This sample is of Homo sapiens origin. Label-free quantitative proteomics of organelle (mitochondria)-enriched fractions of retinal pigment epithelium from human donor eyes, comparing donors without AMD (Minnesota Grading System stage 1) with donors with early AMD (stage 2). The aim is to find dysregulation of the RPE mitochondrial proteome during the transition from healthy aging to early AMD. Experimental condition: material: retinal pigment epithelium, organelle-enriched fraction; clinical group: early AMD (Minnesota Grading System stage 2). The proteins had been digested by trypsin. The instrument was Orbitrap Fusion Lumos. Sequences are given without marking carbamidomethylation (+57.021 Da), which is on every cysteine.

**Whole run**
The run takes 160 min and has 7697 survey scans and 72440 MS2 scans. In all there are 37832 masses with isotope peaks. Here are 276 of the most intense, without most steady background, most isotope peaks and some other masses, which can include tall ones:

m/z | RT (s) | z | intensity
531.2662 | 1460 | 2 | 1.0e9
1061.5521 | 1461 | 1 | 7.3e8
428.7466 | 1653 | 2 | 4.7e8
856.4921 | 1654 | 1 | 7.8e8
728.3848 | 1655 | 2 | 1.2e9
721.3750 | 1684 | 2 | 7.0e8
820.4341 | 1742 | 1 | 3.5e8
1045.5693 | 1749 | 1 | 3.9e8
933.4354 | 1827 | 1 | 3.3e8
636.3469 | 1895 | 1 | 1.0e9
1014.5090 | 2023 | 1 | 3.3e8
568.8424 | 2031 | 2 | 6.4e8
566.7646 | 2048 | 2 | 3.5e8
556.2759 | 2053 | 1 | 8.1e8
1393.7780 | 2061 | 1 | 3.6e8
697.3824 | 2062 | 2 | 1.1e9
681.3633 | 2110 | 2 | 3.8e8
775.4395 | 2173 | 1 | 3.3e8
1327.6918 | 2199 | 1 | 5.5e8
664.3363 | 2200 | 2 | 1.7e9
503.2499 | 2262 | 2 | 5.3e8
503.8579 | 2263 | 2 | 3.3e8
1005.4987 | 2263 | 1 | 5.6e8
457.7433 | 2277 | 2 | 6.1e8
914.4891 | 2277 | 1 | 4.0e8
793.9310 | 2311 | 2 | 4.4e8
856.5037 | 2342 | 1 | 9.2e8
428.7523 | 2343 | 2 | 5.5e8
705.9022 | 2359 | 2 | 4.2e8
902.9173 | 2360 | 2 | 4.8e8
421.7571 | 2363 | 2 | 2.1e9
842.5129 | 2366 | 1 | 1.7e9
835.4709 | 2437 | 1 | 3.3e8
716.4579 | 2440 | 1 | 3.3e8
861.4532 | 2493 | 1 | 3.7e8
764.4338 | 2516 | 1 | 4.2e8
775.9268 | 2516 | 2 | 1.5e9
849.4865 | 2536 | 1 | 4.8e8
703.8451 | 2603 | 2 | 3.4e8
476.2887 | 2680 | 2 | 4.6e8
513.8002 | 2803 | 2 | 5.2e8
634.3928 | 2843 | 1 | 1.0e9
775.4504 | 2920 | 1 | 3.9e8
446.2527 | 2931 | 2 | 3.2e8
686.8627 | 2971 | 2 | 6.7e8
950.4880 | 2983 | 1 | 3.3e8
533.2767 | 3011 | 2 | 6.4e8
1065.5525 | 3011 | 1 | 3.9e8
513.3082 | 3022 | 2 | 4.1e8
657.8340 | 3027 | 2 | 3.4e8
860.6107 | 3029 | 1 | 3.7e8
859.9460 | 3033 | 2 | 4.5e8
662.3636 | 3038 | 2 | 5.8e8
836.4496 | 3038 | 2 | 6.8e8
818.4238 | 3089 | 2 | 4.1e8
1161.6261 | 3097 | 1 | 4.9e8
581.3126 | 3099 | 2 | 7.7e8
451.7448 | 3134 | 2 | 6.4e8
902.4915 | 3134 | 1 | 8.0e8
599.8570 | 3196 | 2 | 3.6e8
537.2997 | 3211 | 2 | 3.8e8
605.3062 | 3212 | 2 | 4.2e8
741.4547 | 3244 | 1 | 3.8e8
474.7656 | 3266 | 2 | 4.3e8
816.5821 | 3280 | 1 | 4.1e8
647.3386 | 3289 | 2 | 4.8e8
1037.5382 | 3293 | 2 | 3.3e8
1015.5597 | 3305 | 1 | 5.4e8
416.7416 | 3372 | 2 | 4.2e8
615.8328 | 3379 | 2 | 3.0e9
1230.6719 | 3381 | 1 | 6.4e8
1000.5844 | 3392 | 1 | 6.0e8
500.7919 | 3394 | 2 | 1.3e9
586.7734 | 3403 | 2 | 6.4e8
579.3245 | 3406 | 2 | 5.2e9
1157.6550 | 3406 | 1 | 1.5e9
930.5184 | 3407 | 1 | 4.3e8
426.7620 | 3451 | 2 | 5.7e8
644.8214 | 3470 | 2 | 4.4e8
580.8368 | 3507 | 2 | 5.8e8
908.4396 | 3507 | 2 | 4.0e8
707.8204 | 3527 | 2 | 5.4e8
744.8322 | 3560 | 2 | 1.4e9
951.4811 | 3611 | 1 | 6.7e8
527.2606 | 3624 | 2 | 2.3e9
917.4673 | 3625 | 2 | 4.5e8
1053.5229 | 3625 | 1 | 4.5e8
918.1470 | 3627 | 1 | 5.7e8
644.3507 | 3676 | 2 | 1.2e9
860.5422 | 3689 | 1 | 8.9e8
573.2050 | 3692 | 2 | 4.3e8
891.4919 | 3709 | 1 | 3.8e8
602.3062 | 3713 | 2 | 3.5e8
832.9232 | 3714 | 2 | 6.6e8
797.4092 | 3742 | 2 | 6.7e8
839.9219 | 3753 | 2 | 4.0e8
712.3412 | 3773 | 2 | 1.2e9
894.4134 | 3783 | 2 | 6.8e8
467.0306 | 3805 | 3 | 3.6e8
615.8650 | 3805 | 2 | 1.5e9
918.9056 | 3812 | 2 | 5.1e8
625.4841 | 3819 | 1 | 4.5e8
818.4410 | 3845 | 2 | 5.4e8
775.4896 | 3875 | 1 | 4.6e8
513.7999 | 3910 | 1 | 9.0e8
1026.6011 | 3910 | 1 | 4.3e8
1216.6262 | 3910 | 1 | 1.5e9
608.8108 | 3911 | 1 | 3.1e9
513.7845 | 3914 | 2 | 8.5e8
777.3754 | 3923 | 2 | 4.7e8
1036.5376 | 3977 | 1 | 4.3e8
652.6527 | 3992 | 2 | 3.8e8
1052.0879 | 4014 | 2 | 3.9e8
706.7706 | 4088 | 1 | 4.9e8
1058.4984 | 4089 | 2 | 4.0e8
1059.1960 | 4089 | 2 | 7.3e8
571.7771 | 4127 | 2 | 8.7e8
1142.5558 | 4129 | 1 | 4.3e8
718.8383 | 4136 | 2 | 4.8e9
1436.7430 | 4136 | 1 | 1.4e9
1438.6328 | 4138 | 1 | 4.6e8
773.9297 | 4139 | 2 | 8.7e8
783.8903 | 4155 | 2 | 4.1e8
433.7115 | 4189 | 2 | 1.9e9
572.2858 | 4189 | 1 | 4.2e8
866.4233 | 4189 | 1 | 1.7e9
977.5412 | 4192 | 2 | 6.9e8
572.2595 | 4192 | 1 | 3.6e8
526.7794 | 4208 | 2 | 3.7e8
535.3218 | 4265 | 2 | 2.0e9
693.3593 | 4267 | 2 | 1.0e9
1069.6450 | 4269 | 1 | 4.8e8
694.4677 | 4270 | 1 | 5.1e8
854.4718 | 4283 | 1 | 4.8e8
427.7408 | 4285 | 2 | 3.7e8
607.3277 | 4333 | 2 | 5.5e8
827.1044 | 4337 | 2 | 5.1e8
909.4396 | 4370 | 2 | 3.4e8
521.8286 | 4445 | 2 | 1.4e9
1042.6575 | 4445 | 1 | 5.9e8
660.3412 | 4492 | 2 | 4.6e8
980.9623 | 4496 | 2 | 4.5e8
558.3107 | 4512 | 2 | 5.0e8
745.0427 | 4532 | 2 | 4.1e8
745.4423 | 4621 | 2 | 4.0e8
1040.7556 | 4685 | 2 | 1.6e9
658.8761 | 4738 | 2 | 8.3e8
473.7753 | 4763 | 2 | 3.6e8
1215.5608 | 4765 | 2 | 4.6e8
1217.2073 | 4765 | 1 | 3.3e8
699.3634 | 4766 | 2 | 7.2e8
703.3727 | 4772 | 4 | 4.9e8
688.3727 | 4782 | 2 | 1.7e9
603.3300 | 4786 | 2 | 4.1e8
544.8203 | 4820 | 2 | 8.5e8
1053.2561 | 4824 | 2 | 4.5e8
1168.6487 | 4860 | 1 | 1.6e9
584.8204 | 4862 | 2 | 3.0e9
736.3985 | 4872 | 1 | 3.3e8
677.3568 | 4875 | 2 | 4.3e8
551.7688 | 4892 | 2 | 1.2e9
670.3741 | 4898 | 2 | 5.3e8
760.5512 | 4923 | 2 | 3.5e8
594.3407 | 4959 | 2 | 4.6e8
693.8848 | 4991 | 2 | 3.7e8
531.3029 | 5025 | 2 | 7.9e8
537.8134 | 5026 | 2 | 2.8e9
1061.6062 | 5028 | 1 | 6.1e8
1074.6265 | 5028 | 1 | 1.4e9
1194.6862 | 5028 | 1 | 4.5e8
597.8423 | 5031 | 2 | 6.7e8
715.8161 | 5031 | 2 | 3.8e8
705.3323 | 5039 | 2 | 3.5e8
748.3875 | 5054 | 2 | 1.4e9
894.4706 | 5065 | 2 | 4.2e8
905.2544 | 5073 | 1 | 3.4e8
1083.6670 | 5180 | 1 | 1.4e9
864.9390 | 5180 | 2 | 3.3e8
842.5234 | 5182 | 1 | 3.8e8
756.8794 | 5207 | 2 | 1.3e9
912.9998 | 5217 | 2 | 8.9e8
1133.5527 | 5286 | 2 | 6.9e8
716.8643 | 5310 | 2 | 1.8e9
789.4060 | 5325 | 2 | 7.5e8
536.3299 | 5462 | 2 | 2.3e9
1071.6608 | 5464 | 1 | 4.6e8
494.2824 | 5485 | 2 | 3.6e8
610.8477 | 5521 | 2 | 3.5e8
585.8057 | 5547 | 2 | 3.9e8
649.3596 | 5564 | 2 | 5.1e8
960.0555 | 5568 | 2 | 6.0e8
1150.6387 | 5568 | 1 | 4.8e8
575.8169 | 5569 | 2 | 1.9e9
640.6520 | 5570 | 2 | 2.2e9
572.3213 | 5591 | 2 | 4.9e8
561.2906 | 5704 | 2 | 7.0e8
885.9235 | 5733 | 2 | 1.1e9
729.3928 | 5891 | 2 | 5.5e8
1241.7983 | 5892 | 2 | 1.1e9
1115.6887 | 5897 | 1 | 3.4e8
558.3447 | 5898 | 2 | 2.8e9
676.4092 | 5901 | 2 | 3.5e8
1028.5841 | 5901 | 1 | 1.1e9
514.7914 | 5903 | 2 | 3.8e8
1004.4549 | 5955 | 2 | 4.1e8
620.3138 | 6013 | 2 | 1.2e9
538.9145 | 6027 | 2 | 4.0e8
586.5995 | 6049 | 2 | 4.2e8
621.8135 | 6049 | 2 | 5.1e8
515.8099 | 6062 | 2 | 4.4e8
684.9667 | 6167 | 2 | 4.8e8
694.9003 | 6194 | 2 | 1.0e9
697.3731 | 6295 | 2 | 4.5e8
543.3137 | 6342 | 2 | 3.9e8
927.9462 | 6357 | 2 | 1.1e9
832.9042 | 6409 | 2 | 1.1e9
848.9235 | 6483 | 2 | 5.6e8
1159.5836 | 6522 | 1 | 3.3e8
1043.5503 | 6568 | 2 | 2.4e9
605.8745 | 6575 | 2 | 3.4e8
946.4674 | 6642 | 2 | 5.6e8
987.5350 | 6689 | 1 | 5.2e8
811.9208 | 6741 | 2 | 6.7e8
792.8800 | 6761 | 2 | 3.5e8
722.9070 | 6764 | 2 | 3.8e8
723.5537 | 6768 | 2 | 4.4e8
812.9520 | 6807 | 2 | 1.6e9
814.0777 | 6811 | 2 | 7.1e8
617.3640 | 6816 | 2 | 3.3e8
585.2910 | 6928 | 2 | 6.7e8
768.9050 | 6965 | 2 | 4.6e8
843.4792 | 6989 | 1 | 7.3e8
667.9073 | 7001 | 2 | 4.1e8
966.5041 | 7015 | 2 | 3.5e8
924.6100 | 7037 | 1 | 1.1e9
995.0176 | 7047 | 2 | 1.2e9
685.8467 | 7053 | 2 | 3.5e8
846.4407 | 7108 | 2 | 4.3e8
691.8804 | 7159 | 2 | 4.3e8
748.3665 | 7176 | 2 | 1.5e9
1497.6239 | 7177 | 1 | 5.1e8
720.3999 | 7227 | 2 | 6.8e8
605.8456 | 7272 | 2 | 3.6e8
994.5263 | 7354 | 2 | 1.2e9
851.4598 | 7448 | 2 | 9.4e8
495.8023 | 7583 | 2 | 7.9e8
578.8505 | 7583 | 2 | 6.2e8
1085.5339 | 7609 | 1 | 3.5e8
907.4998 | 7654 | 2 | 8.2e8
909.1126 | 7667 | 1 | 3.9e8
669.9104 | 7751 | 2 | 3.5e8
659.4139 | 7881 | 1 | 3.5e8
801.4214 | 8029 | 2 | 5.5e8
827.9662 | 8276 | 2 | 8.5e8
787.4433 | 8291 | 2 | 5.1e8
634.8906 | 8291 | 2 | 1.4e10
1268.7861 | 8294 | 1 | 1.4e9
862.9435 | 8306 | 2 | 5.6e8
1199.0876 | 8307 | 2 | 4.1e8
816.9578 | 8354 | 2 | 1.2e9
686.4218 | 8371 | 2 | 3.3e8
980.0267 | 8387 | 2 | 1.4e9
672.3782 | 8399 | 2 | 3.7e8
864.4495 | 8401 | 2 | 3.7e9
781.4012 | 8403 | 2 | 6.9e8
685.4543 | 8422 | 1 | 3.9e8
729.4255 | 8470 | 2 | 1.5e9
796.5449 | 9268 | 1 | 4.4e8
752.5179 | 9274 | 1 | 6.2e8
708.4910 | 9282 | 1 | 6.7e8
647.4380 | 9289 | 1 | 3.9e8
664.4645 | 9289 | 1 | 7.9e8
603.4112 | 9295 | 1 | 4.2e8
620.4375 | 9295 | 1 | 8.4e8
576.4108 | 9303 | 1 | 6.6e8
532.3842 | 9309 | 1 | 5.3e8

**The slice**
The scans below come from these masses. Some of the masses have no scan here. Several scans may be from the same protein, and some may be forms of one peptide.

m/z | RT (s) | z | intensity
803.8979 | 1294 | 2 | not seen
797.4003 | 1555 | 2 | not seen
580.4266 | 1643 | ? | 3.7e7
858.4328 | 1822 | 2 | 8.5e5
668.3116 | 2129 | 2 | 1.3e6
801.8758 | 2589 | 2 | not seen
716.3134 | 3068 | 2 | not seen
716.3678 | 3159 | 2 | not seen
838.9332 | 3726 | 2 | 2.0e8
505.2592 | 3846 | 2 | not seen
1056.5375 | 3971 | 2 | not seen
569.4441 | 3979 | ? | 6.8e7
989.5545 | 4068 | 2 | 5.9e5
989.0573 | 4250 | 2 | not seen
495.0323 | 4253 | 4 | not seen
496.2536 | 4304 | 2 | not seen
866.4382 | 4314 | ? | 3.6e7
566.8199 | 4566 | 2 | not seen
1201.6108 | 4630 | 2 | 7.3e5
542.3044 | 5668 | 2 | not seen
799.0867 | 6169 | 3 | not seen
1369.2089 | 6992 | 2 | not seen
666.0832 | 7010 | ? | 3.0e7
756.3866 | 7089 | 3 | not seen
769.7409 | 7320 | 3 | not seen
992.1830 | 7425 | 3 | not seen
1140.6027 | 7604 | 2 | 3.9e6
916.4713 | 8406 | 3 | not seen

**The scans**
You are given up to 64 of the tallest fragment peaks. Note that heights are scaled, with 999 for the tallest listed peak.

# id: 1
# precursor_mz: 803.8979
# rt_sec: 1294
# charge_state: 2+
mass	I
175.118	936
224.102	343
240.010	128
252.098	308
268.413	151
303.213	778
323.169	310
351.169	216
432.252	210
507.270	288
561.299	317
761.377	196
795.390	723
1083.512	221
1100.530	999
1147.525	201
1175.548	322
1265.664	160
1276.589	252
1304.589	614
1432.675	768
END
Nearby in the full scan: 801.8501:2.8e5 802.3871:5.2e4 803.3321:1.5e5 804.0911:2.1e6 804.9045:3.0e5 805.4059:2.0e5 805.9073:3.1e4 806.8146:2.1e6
Ion assignments:
y(1) 175.118
y(2) 303.213
y(3) 432.252
y(4) 561.299
y(6) 761.377
y(9) 1100.530
b(3) 252.098
b(4) 351.169
b(5) 507.270
b(11) 1175.548
b(12) 1304.589
b(13) 1432.675
y(9)-NH3 1083.512
a(3) 224.102
a(4) 323.169
a(12) 1276.589
p-NH3++ 795.390
Best hit: D[Dehydrated]GPVRPQNAEEEKR - 85%
Protein: Zinc transporter SLC39A7 (SLC39A7, Q92504)

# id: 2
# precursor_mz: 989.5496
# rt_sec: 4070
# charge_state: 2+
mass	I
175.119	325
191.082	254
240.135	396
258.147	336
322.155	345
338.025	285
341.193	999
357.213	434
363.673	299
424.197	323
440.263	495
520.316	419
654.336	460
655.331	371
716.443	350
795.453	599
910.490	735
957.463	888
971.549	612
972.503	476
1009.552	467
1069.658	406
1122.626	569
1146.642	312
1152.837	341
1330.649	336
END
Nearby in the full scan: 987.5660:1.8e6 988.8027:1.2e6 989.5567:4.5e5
Ion assignments:
y(3) 341.193
y(4) 440.263
y(8) 795.453
y(9) 910.490
y(10) 1009.552
y(11) 1122.626
b(2) 258.147
b(3) 357.213
b(2)-H2O 240.135
Best hit: EKVGDITILVN[Deamidated]NAAVVHGK - 90%
Protein: Short-chain dehydrogenase/reductase 3 (DHRS3, O75911)

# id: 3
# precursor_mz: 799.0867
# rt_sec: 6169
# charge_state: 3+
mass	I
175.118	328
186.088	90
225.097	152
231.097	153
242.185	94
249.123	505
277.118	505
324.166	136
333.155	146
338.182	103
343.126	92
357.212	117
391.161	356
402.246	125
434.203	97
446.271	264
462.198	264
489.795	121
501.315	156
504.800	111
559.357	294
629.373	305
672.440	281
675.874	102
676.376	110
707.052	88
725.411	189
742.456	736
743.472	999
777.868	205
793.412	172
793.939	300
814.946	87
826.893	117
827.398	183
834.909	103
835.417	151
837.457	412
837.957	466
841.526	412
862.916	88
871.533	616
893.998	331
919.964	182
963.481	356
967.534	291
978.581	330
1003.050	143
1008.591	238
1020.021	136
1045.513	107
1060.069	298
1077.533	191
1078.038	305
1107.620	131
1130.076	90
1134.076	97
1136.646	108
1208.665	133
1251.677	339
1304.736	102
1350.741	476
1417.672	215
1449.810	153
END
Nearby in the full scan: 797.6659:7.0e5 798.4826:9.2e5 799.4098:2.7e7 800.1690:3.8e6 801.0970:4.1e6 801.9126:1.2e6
Ion assignments:
y(1) 175.118
y(3) 402.246
y(4) 501.315
y(5) 629.373
y(6) 742.456
y(7) 841.526
y(8) 978.581
y(8)++ 489.795
y(9) 1107.620
y(10) 1208.665
y(14)++ 834.909
y(16)++ 919.964
y(17)++ 963.481
y(18)++ 1020.021
y(19)++ 1077.533
y(20)++ 1134.076
b(2) 242.185
b(3) 357.212
b(13) 1417.672
b(14)++ 777.868
b(15)++ 827.398
p-NH3+++ 793.412
y(14)++ iso1 835.417
y(19)++ iso1 1078.038
Best hit: KLDLSGLTDDETEHVLQVVQR - 99%
Protein: Rab effector MyRIP (MYRIP, Q8NFW9)

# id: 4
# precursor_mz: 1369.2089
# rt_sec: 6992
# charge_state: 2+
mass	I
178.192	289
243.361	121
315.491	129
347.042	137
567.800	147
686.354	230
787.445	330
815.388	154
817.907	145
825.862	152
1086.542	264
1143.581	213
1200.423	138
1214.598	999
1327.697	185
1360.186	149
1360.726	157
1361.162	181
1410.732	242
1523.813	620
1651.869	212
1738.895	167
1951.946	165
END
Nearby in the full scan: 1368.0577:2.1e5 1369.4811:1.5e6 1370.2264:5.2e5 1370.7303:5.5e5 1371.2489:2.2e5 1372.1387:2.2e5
Ion assignments:
y(7) 787.445
y(10) 1086.542
y(12) 1327.697
b(6) 686.354
b(7) 815.388
b(10) 1143.581
b(11) 1214.598
b(13) 1410.732
b(14) 1523.813
b(15) 1651.869
b(16) 1738.895
b(15)-NH3++ 817.907
p-H2O++ 1360.186
Best hit: SVDRLDETNLAPVLQSPDGNWVALK - 90%
Protein: Rab effector MyRIP (MYRIP, Q8NFW9)

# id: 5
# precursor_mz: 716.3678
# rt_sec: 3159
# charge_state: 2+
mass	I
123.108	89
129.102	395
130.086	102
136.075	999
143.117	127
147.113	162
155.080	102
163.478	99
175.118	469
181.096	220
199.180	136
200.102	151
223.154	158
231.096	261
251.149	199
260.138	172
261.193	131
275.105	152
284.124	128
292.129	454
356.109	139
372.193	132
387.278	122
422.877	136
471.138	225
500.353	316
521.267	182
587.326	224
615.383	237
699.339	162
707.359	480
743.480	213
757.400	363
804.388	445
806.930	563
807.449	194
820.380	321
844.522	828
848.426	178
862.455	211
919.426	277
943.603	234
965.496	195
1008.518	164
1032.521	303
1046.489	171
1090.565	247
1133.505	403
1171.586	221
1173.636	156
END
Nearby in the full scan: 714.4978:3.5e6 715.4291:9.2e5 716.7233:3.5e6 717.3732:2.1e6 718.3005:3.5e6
Ion assignments:
y(1) 175.118
y(3) 387.278
y(4) 500.353
y(5) 615.383
y(6) 743.480
y(7) 844.522
y(8) 943.603
y(10) 1173.636
y(10)++ 587.326
b(3)-H2O 356.109
b(4)-H2O 471.138
a(2) 231.096
p-H2O++ 707.359
Best hit: EEDDVTKDIVLR - 99%
Protein: Wolframin (WFS1, O76024)

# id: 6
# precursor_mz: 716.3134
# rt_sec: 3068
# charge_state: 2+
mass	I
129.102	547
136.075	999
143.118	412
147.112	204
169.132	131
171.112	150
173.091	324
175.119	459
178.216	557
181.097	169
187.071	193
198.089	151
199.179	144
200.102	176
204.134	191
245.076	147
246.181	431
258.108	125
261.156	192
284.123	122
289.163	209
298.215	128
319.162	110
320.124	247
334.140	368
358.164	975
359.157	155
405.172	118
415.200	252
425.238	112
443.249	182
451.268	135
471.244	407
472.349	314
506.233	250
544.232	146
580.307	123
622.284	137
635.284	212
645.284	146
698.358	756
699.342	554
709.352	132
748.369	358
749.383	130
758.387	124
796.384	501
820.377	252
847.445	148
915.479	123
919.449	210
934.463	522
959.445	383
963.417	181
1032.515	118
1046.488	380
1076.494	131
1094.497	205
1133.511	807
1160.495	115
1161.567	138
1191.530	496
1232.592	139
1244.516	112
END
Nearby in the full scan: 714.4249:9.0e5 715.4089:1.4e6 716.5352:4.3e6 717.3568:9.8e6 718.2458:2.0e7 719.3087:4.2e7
Ion assignments:
y(1) 147.112
y(2) 261.156
y(4) 506.233
y(5) 635.284
y(6) 748.369
y(7) 847.445
y(8) 934.463
y(9) 1094.497
y(1)-H2O 129.102
y(9)-H2O 1076.494
b(3)-H2O 320.124
immonium Y 136.075
Best hit: SSYCSVIENMNK - 99%
Protein: Ankycorbin (RAI14, Q9P0K7)

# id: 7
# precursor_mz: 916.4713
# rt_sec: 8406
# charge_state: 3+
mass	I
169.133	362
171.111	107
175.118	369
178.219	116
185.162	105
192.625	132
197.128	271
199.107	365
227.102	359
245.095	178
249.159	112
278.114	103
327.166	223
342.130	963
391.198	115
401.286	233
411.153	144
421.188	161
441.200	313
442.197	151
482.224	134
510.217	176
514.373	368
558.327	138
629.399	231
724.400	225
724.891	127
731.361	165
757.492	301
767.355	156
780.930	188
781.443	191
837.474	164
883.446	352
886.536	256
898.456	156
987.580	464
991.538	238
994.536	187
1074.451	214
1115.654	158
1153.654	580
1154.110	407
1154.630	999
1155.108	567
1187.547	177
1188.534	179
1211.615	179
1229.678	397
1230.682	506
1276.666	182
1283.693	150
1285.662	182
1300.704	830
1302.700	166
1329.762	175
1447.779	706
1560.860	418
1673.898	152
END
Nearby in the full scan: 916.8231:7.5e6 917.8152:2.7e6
Ion assignments:
y(1) 175.118
y(3) 401.286
y(4) 514.373
y(5) 629.399
y(6) 757.492
y(7) 886.536
y(8) 987.580
y(9) 1115.654
y(9)++ 558.327
y(10) 1229.678
y(11) 1300.704
y(12) 1447.779
y(12)++ 724.400
y(13) 1560.860
y(13)++ 780.930
y(14)++ 837.474
y(19)++ 1154.110
y(20)++ 1211.615
y(22)+++ 883.446
b(2) 197.128
b(4) 441.200
b(7) 767.355
b(9) 1074.451
b(10) 1187.547
y(11)-NH3 1283.693
a(2) 169.133
internal-PT-CO 171.111
internal-PT 199.107
internal-PE 227.102
internal-PTQ 327.166
internal-PED 342.130
internal-CFL 421.188
y(10) iso1 1230.682
Best hit: VPEDPTQCFLLFANQTEKDIILR - 99%
Protein: NADH-cytochrome b5 reductase 1 (CYB5R1, Q9UHQ9)

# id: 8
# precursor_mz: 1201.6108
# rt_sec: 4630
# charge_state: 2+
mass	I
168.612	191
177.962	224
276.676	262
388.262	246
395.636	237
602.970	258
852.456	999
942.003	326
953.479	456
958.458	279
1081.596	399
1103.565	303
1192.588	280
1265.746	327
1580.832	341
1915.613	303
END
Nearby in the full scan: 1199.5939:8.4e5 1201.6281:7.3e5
Ion assignments:
y(8) 852.456
y(10) 1081.596
y(12) 1265.746
y(15) 1580.832
p-H2O++ 1192.588
Best hit: SQSAFSITGEEALKTPPVEAPSR - 60%
Protein: Rab effector MyRIP (MYRIP, Q8NFW9), if the peptide is right

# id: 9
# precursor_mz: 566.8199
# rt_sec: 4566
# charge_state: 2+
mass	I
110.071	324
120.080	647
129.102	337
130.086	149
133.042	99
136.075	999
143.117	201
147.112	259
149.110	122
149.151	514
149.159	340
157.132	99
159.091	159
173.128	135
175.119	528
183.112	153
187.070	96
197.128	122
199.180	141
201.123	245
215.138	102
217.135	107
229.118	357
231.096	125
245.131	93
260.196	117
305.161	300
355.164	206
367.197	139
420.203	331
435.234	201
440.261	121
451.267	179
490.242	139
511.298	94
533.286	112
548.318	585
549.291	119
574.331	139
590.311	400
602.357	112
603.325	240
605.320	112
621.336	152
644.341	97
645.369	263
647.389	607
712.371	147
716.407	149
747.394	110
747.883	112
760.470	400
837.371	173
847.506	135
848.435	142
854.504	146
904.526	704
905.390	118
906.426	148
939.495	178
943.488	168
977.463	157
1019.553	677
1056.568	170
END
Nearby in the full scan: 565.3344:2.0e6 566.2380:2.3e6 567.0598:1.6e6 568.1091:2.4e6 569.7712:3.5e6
Ion assignments:
y(3) 435.234
y(4) 548.318
y(5) 647.389
y(6) 760.470
y(7) 847.506
y(8) 904.526
y(9) 1019.553
b(2) 229.118
b(8) 854.504
b(4)-H2O 355.164
a(2) 201.123
immonium Y 136.075
Best hit: IDGSLVIRPY - 99%
Protein: NADH-cytochrome b5 reductase 1 (CYB5R1, Q9UHQ9)

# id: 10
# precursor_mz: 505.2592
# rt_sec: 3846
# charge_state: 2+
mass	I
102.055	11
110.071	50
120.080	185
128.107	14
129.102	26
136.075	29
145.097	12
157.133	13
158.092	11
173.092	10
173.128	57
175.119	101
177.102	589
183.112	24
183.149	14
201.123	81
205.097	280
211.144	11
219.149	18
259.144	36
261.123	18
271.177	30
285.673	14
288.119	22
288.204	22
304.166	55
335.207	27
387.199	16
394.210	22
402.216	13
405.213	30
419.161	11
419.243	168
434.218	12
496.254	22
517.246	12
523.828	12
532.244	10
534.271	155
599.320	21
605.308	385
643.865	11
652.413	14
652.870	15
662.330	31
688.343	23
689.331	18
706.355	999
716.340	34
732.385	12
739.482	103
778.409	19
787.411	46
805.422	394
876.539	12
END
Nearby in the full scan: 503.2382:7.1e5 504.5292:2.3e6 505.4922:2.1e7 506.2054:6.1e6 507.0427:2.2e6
Ion assignments:
y(1) 175.119
y(2) 288.204
y(3) 419.243
y(4) 534.271
y(5) 605.308
y(6) 706.355
y(7) 805.422
b(2) 205.097
b(3) 304.166
b(4) 405.213
y(1)-NH3 158.092
y(2)-NH3 271.177
y(3)-NH3 402.216
y(4)-NH3 517.246
y(6)-H2O 688.343
y(6)-NH3 689.331
y(7)-H2O 787.411
y(7)-H2O++ 394.210
b(4)-H2O 387.199
a(2) 177.102
p-H2O++ 496.254
internal-TA-CO 145.097
internal-TA 173.092
internal-VT-CO 173.128
internal-VT-H2O 183.112
internal-VT 201.123
internal-TAD 288.119
internal-TADM 419.161
immonium F 120.080
Best hit: GFVTADMIR - 99%
Protein: NADH-cytochrome b5 reductase 1 (CYB5R1, Q9UHQ9)

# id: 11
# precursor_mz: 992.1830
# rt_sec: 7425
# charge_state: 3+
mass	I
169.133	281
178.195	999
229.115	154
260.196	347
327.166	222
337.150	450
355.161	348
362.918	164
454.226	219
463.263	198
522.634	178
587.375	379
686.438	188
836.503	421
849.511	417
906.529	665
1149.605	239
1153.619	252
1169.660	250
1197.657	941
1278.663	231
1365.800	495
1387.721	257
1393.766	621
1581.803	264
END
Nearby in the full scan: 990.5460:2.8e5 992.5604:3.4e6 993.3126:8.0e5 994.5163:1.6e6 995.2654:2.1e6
Ion assignments:
y(2) 260.196
y(5) 587.375
y(6) 686.438
y(7) 849.511
y(8) 906.529
y(10) 1149.605
y(11) 1278.663
b(2) 229.115
b(4) 355.161
b(8) 836.503
b(11) 1197.657
b(13) 1393.766
b(4)-H2O 337.150
a(4) 327.166
a(11) 1169.660
Best hit: IDGS[Dehydrated]LVIRPYTPVTSDEDQGYVDLVIK - 25%; ID[Dehydrated]GSLVIRPYTPVTSDEDQGYVDLVIK - 10%
Same sequence; the site is what is uncertain.
Protein: NADH-cytochrome b5 reductase 1 (CYB5R1, Q9UHQ9), if the peptide is right

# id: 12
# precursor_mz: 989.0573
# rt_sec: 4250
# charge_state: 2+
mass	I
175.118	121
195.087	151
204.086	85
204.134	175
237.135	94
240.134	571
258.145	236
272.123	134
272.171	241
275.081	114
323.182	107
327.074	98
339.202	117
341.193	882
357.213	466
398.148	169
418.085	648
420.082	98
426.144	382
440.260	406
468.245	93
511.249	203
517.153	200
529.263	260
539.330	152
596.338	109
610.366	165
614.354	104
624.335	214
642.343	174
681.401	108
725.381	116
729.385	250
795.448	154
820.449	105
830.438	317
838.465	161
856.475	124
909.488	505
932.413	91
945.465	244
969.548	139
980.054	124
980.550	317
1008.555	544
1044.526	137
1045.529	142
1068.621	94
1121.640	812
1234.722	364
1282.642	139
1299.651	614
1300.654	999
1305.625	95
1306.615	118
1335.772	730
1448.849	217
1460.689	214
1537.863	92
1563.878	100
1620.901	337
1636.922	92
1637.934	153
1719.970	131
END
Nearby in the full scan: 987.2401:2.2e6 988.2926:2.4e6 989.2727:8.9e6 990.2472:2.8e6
Against scan 2, this peptide measures about 0.98 Da lighter. The peaks in common include that scan's b(2), b(3), y(3), y(4) and y(8). Shifted by that mass: scan 2's y(9) to 909.488, y(10) to 1008.555, y(11) to 1121.640.
Ion assignments:
y(2) 204.134
y(3) 341.193
y(4) 440.260
y(5) 539.330
y(6) 610.366
y(7) 681.401
y(8) 795.448
y(9) 909.488
y(10) 1008.555
y(11) 1121.640
y(12) 1234.722
y(13) 1335.772
y(14) 1448.849
y(15) 1563.878
y(16) 1620.901
y(17) 1719.970
b(2) 258.145
b(3) 357.213
b(5) 529.263
b(6) 642.343
b(8) 856.475
b(10) 1068.621
b(15) 1537.863
b(16) 1636.922
y(3)-H2O 323.182
b(2)-H2O 240.134
b(3)-H2O 339.202
b(5)-H2O 511.249
b(6)-H2O 624.335
b(7)-H2O 725.381
b(8)-H2O 838.465
p-H2O++ 980.054
p-NH3++ 980.550
internal-HG 195.087
internal-VH 237.135
internal-VGD 272.123
b(16) iso1 1637.934
Best hit: EKVGDITILVNNAAVVHGK - 99%
Protein: Short-chain dehydrogenase/reductase 3 (DHRS3, O75911)

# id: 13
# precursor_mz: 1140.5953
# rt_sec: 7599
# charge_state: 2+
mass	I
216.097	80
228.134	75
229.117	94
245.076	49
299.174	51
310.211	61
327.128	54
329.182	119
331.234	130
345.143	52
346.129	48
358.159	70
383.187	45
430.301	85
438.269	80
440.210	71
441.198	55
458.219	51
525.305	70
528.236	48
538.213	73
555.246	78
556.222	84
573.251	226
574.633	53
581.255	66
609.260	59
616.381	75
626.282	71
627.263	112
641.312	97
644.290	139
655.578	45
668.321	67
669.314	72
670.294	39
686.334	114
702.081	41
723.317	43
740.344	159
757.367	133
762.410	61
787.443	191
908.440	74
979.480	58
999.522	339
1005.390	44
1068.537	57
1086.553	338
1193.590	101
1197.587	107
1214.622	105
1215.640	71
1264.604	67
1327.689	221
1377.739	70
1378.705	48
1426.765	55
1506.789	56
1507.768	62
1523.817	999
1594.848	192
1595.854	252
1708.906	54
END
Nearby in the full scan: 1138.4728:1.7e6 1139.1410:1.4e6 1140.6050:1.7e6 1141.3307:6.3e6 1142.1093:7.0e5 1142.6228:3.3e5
Relative to scan 4, the neutral mass is about 457.23 Da lighter. Shared peaks include that scan's y(7), y(10) and y(12). Moved by the same mass: that scan's b(7) to 358.159 (b(3) here), b(11) to 757.367 (b(7) here).
Ion assignments:
y(3) 331.234
y(4) 430.301
y(5) 616.381
y(7) 787.443
y(9) 999.522
y(10) 1086.553
y(11) 1214.622
y(12) 1327.689
y(13) 1426.765
y(14) 1523.817
y(14)++ 762.410
y(15) 1594.848
b(2) 229.117
b(3) 358.159
b(5) 573.251
b(6) 686.334
b(7) 757.367
b(13) 1378.705
y(10)-H2O 1068.537
y(11)-NH3 1197.587
y(14)-NH3 1506.789
b(4)-H2O 441.198
b(5)-NH3 556.222
b(6)-H2O 668.321
b(6)-NH3 669.314
b(7)-NH3 740.344
internal-TN 216.097
internal-NL 228.134
internal-DE 245.076
internal-PVL 310.211
internal-TNL 329.182
internal-PVLQ 438.269
internal-ETNL 458.219
internal-PVLQS 525.305
y(15) iso1 1595.854
Best hit: LDETNLAPVLQSPDGNWVALK - 99%
Protein: Rab effector MyRIP (MYRIP, Q8NFW9)

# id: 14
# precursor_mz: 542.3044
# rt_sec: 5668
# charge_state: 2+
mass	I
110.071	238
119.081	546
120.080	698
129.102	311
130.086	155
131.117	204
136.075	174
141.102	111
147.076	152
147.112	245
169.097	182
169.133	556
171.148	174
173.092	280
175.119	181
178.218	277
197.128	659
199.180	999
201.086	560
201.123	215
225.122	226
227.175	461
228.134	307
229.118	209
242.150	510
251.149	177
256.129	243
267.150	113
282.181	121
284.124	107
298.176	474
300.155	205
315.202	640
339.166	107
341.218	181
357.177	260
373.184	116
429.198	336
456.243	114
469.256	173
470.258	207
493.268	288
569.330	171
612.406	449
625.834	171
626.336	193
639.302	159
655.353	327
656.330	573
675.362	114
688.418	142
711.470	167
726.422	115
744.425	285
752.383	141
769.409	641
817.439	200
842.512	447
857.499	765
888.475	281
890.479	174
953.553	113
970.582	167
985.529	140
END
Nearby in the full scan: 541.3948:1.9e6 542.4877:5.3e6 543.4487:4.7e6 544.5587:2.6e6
Ion assignments: none made
Best hit: no peptide assigned

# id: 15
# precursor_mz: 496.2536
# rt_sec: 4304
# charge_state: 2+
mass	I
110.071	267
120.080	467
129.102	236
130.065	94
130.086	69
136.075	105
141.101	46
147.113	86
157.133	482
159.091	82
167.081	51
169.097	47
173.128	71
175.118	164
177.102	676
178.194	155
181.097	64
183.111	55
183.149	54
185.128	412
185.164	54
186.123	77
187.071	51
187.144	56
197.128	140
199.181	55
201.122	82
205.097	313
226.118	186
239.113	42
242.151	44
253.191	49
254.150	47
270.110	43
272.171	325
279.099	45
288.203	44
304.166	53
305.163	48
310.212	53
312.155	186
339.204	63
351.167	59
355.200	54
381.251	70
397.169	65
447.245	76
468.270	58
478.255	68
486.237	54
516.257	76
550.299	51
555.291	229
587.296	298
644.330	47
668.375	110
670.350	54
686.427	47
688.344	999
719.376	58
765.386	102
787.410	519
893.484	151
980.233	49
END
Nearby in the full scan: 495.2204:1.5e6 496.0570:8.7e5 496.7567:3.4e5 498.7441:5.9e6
Against scan 10, this peptide measures about 18.01 Da lighter. The peaks in common include that scan's b(2), b(3), y(1) and y(2). Shifted by that mass: that scan's y(4) to 516.257, y(5) to 587.296, y(6) to 688.344, y(7) to 787.410.
Ion assignments:
y(1) 175.118
y(2) 288.203
y(4) 516.257
y(5) 587.296
y(6) 688.344
y(7) 787.410
b(2) 205.097
b(3) 304.166
a(2) 177.102
internal-TAD[Dehydrated] 270.110
immonium F 120.080
Best hit: GFVTAD[Dehydrated]MIR - 85%
Protein: NADH-cytochrome b5 reductase 1 (CYB5R1, Q9UHQ9)

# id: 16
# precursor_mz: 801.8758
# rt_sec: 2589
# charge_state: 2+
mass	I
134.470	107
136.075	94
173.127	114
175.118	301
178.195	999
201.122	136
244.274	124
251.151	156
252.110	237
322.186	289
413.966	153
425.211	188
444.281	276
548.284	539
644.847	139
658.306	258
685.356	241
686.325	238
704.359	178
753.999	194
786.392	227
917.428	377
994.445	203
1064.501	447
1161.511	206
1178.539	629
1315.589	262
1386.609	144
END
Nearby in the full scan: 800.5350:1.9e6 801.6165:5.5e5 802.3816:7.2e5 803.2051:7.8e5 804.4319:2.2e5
Ion assignments:
y(1) 175.118
y(2) 322.186
y(4) 548.284
y(6) 786.392
y(7) 917.428
y(8) 1064.501
y(9) 1178.539
y(10) 1315.589
y(10)++ 658.306
b(4) 425.211
b(6) 686.325
y(9)-NH3 1161.511
internal-SI-CO 173.127
internal-SI 201.122
internal-IH 251.151
internal-HN 252.110
Best hit: SSIHNFMTHPEFR - 99%
Protein: Plasma membrane calcium-transporting ATPase 1 (ATP2B1, P20020)

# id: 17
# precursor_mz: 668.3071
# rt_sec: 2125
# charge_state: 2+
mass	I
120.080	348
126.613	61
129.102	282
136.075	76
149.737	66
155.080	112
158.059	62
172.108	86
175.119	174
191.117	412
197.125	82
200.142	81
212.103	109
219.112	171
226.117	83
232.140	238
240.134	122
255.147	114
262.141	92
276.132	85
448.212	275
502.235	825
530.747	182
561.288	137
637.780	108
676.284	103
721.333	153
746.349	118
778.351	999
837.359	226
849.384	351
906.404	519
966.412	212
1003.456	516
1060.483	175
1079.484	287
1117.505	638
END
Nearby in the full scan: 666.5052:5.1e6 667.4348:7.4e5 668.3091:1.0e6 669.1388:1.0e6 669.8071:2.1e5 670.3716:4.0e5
Ion assignments:
y(1) 175.119
y(2) 232.140
y(4) 448.212
y(5) 561.288
y(6) 721.333
y(7) 778.351
y(8) 849.384
y(9) 906.404
y(10) 1003.456
y(10)++ 502.235
y(11) 1060.483
y(11)++ 530.747
y(12) 1117.505
b(2) 219.112
b(3) 276.132
a(2) 191.117
internal-GP 155.080
internal-GGP 212.103
internal-PGA 226.117
immonium F 120.080
Best hit: AFGGPGAGCISEGR - 99%
Protein: Fructosamine-3-kinase (FN3K, Q9H479)

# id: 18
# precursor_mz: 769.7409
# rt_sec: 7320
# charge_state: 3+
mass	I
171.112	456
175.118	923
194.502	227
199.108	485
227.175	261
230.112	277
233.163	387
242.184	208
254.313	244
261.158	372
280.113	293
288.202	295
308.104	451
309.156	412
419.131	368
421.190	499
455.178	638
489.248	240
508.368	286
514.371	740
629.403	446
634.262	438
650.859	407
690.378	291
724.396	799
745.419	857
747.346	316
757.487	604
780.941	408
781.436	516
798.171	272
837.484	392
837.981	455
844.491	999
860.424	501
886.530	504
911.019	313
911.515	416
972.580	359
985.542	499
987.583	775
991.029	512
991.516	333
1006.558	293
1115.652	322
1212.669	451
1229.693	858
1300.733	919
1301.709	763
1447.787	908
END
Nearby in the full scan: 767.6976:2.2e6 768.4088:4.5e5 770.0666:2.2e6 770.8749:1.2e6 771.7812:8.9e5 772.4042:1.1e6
Compared with scan 7, this peptide measures about 440.19 Da lighter. Shared peaks include scan 7's y(8), y(9), y(10), y(11), y(12), y(12)++, y(13)++ and y(14)++. Shifted by that mass: that scan's b(9) to 634.262 (b(5) here), b(10) to 747.346 (b(6) here).
Ion assignments:
y(1) 175.118
y(2) 288.202
y(4) 514.371
y(5) 629.403
y(6) 757.487
y(7) 886.530
y(8) 987.583
y(9) 1115.652
y(10) 1229.693
y(11) 1300.733
y(11)++ 650.859
y(12) 1447.787
y(12)++ 724.396
y(13)++ 780.941
y(14)++ 837.484
y(15)++ 911.019
y(16)++ 991.029
b(2) 199.108
b(5) 634.262
b(6) 747.346
b(7) 860.424
y(10)-NH3 1212.669
b(3)-H2O 309.156
a(2) 171.112
internal-LL 227.175
internal-TQ 230.112
internal-FL-CO 233.163
internal-FL 261.158
internal-CF-CO 280.113
internal-CF 308.104
internal-CFL 421.190
y(13)++ iso1 781.436
y(14)++ iso1 837.981
y(15)++ iso1 911.515
Best hit: PTQCFLLFANQTEKDIILR - 99%
Protein: NADH-cytochrome b5 reductase 1 (CYB5R1, Q9UHQ9)

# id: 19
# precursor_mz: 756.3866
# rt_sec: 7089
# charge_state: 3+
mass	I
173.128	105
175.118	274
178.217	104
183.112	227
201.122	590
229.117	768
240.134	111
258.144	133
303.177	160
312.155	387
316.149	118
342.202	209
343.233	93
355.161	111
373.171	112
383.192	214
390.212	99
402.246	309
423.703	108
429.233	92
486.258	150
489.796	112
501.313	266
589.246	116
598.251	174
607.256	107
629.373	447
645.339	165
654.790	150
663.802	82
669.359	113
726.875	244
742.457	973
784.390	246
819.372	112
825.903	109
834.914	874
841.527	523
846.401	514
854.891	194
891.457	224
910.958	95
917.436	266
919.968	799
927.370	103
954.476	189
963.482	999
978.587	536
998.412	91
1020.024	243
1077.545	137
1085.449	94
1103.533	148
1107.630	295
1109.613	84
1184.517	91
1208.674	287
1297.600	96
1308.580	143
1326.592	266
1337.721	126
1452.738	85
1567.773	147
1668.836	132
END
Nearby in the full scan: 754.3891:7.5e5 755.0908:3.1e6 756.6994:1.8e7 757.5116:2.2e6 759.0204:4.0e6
Compared with scan 3, this peptide measures about 128.10 Da lighter. Recurring here: that scan's y(8)++, y(9), y(10), y(14)++, y(16)++, y(17)++, y(18)++ and y(19)++. Shifted by that mass: scan 3's b(3) to 229.117 (b(2) here).
Ion assignments:
y(1) 175.118
y(2) 303.177
y(3) 402.246
y(4) 501.313
y(5) 629.373
y(6) 742.457
y(7) 841.527
y(8) 978.587
y(8)++ 489.796
y(9) 1107.630
y(10) 1208.674
y(11) 1337.721
y(11)++ 669.359
y(12) 1452.738
y(12)++ 726.875
y(13) 1567.773
y(13)++ 784.390
y(14) 1668.836
y(14)++ 834.914
y(15)++ 891.457
y(16)++ 919.968
y(17)++ 963.482
y(18)++ 1020.024
y(19)++ 1077.545
b(2) 229.117
b(3) 342.202
b(4) 429.233
b(5) 486.258
y(14)-H2O++ 825.903
y(16)-H2O++ 910.958
y(17)-H2O++ 954.476
a(2) 201.122
internal-LSG-H2O 240.134
internal-LSG 258.144
internal-DLS 316.149
internal-DLSG 373.171
Best hit: LDLSGLTDDETEHVLQVVQR - 99%
Protein: Rab effector MyRIP (MYRIP, Q8NFW9)

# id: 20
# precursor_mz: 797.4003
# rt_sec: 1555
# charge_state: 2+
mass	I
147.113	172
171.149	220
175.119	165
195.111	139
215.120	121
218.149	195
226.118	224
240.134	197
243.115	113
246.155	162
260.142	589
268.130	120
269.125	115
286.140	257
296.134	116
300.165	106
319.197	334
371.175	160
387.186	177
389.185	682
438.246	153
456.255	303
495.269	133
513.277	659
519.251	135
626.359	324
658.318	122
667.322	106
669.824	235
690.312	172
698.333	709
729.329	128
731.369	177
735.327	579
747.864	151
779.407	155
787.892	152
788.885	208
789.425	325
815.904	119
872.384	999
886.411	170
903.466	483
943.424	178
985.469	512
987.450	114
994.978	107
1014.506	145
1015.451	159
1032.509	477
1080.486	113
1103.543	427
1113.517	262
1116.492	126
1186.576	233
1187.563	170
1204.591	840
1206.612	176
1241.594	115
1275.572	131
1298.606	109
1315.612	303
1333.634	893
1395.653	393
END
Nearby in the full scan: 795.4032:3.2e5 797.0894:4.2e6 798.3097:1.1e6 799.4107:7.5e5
Ion assignments:
y(1) 175.119
y(4) 519.251
y(6) 735.327
y(7) 872.384
y(8) 985.469
y(9) 1113.517
y(10) 1241.594
y(11)++ 669.824
y(12) 1395.653
y(12)++ 698.333
y(13)++ 747.864
a(2) 171.149
p-NH3++ 788.885
Best hit: VVGPQQLHSETNER - 99%
Protein: Mitochondrial import inner membrane translocase subunit Tim29 (TIMM29, Q9BSF4)

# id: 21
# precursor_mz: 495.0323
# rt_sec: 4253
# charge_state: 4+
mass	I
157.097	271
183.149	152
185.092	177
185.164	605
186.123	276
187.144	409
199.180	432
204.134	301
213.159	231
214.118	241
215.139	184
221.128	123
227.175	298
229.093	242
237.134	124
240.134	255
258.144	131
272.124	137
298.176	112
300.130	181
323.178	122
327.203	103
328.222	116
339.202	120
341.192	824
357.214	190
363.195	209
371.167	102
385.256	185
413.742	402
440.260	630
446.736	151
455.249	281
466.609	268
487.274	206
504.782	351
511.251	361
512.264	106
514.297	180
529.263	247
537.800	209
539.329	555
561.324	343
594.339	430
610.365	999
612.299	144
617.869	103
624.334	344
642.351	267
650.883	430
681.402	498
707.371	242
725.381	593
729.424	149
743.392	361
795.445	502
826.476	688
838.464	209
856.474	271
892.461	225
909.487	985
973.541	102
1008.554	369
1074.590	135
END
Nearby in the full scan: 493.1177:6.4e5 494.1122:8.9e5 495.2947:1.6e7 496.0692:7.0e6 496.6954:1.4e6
Same neutral mass as scan 12, at another charge and at about the same time. The peaks in common include that scan's y(3), y(4), y(5), y(6), y(7), y(8), y(9) and y(10).
Ion assignments:
y(2) 204.134
y(3) 341.192
y(4) 440.260
y(5) 539.329
y(6) 610.365
y(7) 681.402
y(8) 795.445
y(9) 909.487
y(9)++ 455.249
y(10) 1008.554
y(10)++ 504.782
y(11)++ 561.324
y(12)++ 617.869
b(2) 258.144
b(3) 357.214
b(5) 529.263
b(6) 642.351
b(7) 743.392
b(8) 856.474
y(2)-H2O 186.123
y(9)-NH3 892.461
y(9)-NH3++ 446.736
b(2)-H2O 240.134
b(3)-H2O 339.202
b(5)-H2O 511.251
b(6)-H2O 624.334
b(7)-H2O 725.381
b(7)-H2O++ 363.195
b(8)-H2O 838.464
internal-VG 157.097
internal-LV-CO 185.164
internal-IT-CO 187.144
internal-IL-CO 199.180
internal-LV 213.159
internal-VN 214.118
internal-IT 215.139
internal-IL 227.175
internal-NN 229.093
internal-VH 237.134
internal-VGD 272.124
internal-NNA 300.130
internal-LVN 327.203
internal-ITI 328.222
internal-NNAA 371.167
Best hit: EKVGDITILVNNAAVVHGK - 99%
Protein: Short-chain dehydrogenase/reductase 3 (DHRS3, O75911)

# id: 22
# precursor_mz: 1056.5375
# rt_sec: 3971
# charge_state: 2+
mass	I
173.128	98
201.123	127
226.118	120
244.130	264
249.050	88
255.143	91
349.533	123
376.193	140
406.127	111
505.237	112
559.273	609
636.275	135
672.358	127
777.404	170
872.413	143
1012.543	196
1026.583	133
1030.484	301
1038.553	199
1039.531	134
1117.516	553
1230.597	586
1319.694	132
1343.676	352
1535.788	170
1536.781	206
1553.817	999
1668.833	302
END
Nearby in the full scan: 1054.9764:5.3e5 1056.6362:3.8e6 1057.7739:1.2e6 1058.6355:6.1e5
Ion assignments:
y(4) 376.193
y(5) 505.237
y(6) 636.275
y(8) 872.413
y(10) 1030.484
y(11) 1117.516
y(12) 1230.597
y(13) 1343.676
y(15) 1553.817
y(15)++ 777.404
y(16) 1668.833
b(2) 201.123
b(5) 559.273
y(15)-H2O 1535.788
y(15)-NH3 1536.781
a(2) 173.128
internal-DK 244.130
Best hit: SLDKDPLLLSGTHVMEGSGR - 99%
Protein: Plasma membrane calcium-transporting ATPase 1 (ATP2B1, P20020)

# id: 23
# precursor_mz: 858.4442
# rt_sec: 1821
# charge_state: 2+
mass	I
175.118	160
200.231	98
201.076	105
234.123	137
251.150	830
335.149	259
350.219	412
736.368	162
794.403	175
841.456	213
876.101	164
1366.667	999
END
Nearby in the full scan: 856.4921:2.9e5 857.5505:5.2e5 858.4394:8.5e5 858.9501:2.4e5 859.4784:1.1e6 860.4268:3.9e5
Ion assignments:
y(1) 175.118
y(6) 736.368
y(11) 1366.667
b(2) 251.150
b(3) 350.219
Best hit: LHVPEKFEPTHPER - 90%
Protein: Sodium bicarbonate cotransporter 3 (SLC4A7, Q9Y6M7)

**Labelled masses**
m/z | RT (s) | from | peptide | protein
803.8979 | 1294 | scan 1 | D[Dehydrated]GPVRPQNAEEEKR | SLC39A7
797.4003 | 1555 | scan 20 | VVGPQQLHSETNER | TIMM29
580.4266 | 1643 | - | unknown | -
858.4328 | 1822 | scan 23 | LHVPEKFEPTHPER | SLC4A7
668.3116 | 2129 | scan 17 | AFGGPGAGCISEGR | FN3K
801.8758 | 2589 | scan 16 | SSIHNFMTHPEFR | ATP2B1
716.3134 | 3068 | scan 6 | SSYCSVIENMNK | RAI14
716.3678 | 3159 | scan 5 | EEDDVTKDIVLR | WFS1
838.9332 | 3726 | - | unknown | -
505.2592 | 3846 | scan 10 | GFVTADMIR | CYB5R1
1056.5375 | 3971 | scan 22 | SLDKDPLLLSGTHVMEGSGR | ATP2B1
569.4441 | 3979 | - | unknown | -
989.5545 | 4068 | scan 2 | EKVGDITILVN[Deamidated]NAAVVHGK | DHRS3
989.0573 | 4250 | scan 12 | EKVGDITILVNNAAVVHGK | DHRS3
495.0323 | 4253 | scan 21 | EKVGDITILVNNAAVVHGK | DHRS3
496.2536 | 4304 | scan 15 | GFVTAD[Dehydrated]MIR | CYB5R1
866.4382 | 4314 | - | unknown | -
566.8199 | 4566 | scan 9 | IDGSLVIRPY | CYB5R1
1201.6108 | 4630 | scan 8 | SQSAFSITGEEALKTPPVEAPSR (uncertain) | MYRIP, if the peptide is right
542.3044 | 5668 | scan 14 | unknown | -
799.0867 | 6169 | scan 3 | KLDLSGLTDDETEHVLQVVQR | MYRIP
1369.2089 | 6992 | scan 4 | SVDRLDETNLAPVLQSPDGNWVALK | MYRIP
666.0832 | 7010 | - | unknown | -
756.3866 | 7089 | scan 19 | LDLSGLTDDETEHVLQVVQR | MYRIP
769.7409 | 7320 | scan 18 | PTQCFLLFANQTEKDIILR | CYB5R1
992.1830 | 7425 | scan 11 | IDGS[Dehydrated]LVIRPYTPVTSDEDQGYVDLVIK (only a guess) | CYB5R1, if the peptide is right
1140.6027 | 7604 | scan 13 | LDETNLAPVLQSPDGNWVALK | MYRIP
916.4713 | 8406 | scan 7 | VPEDPTQCFLLFANQTEKDIILR | CYB5R1

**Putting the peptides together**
- Scans 3, 4, 13 and 19: 4 peptides of Rab effector MyRIP (MYRIP, Q8NFW9). These scans cover residues 4-24 and 335-359 of its 859 residues. Scan 8 may belong here too.
- Scans 7, 9, 10, 15 and 18: 4 peptides of NADH-cytochrome b5 reductase 1 (CYB5R1, Q9UHQ9). These scans cover residues 89-98, 201-223 and 255-263 of its 305 residues. Scan 11 may belong here too.
- Scans 16 and 22: 2 peptides of Plasma membrane calcium-transporting ATPase 1 (ATP2B1, P20020). These scans cover residues 253-272 and 1139-1151 of its 1220 residues.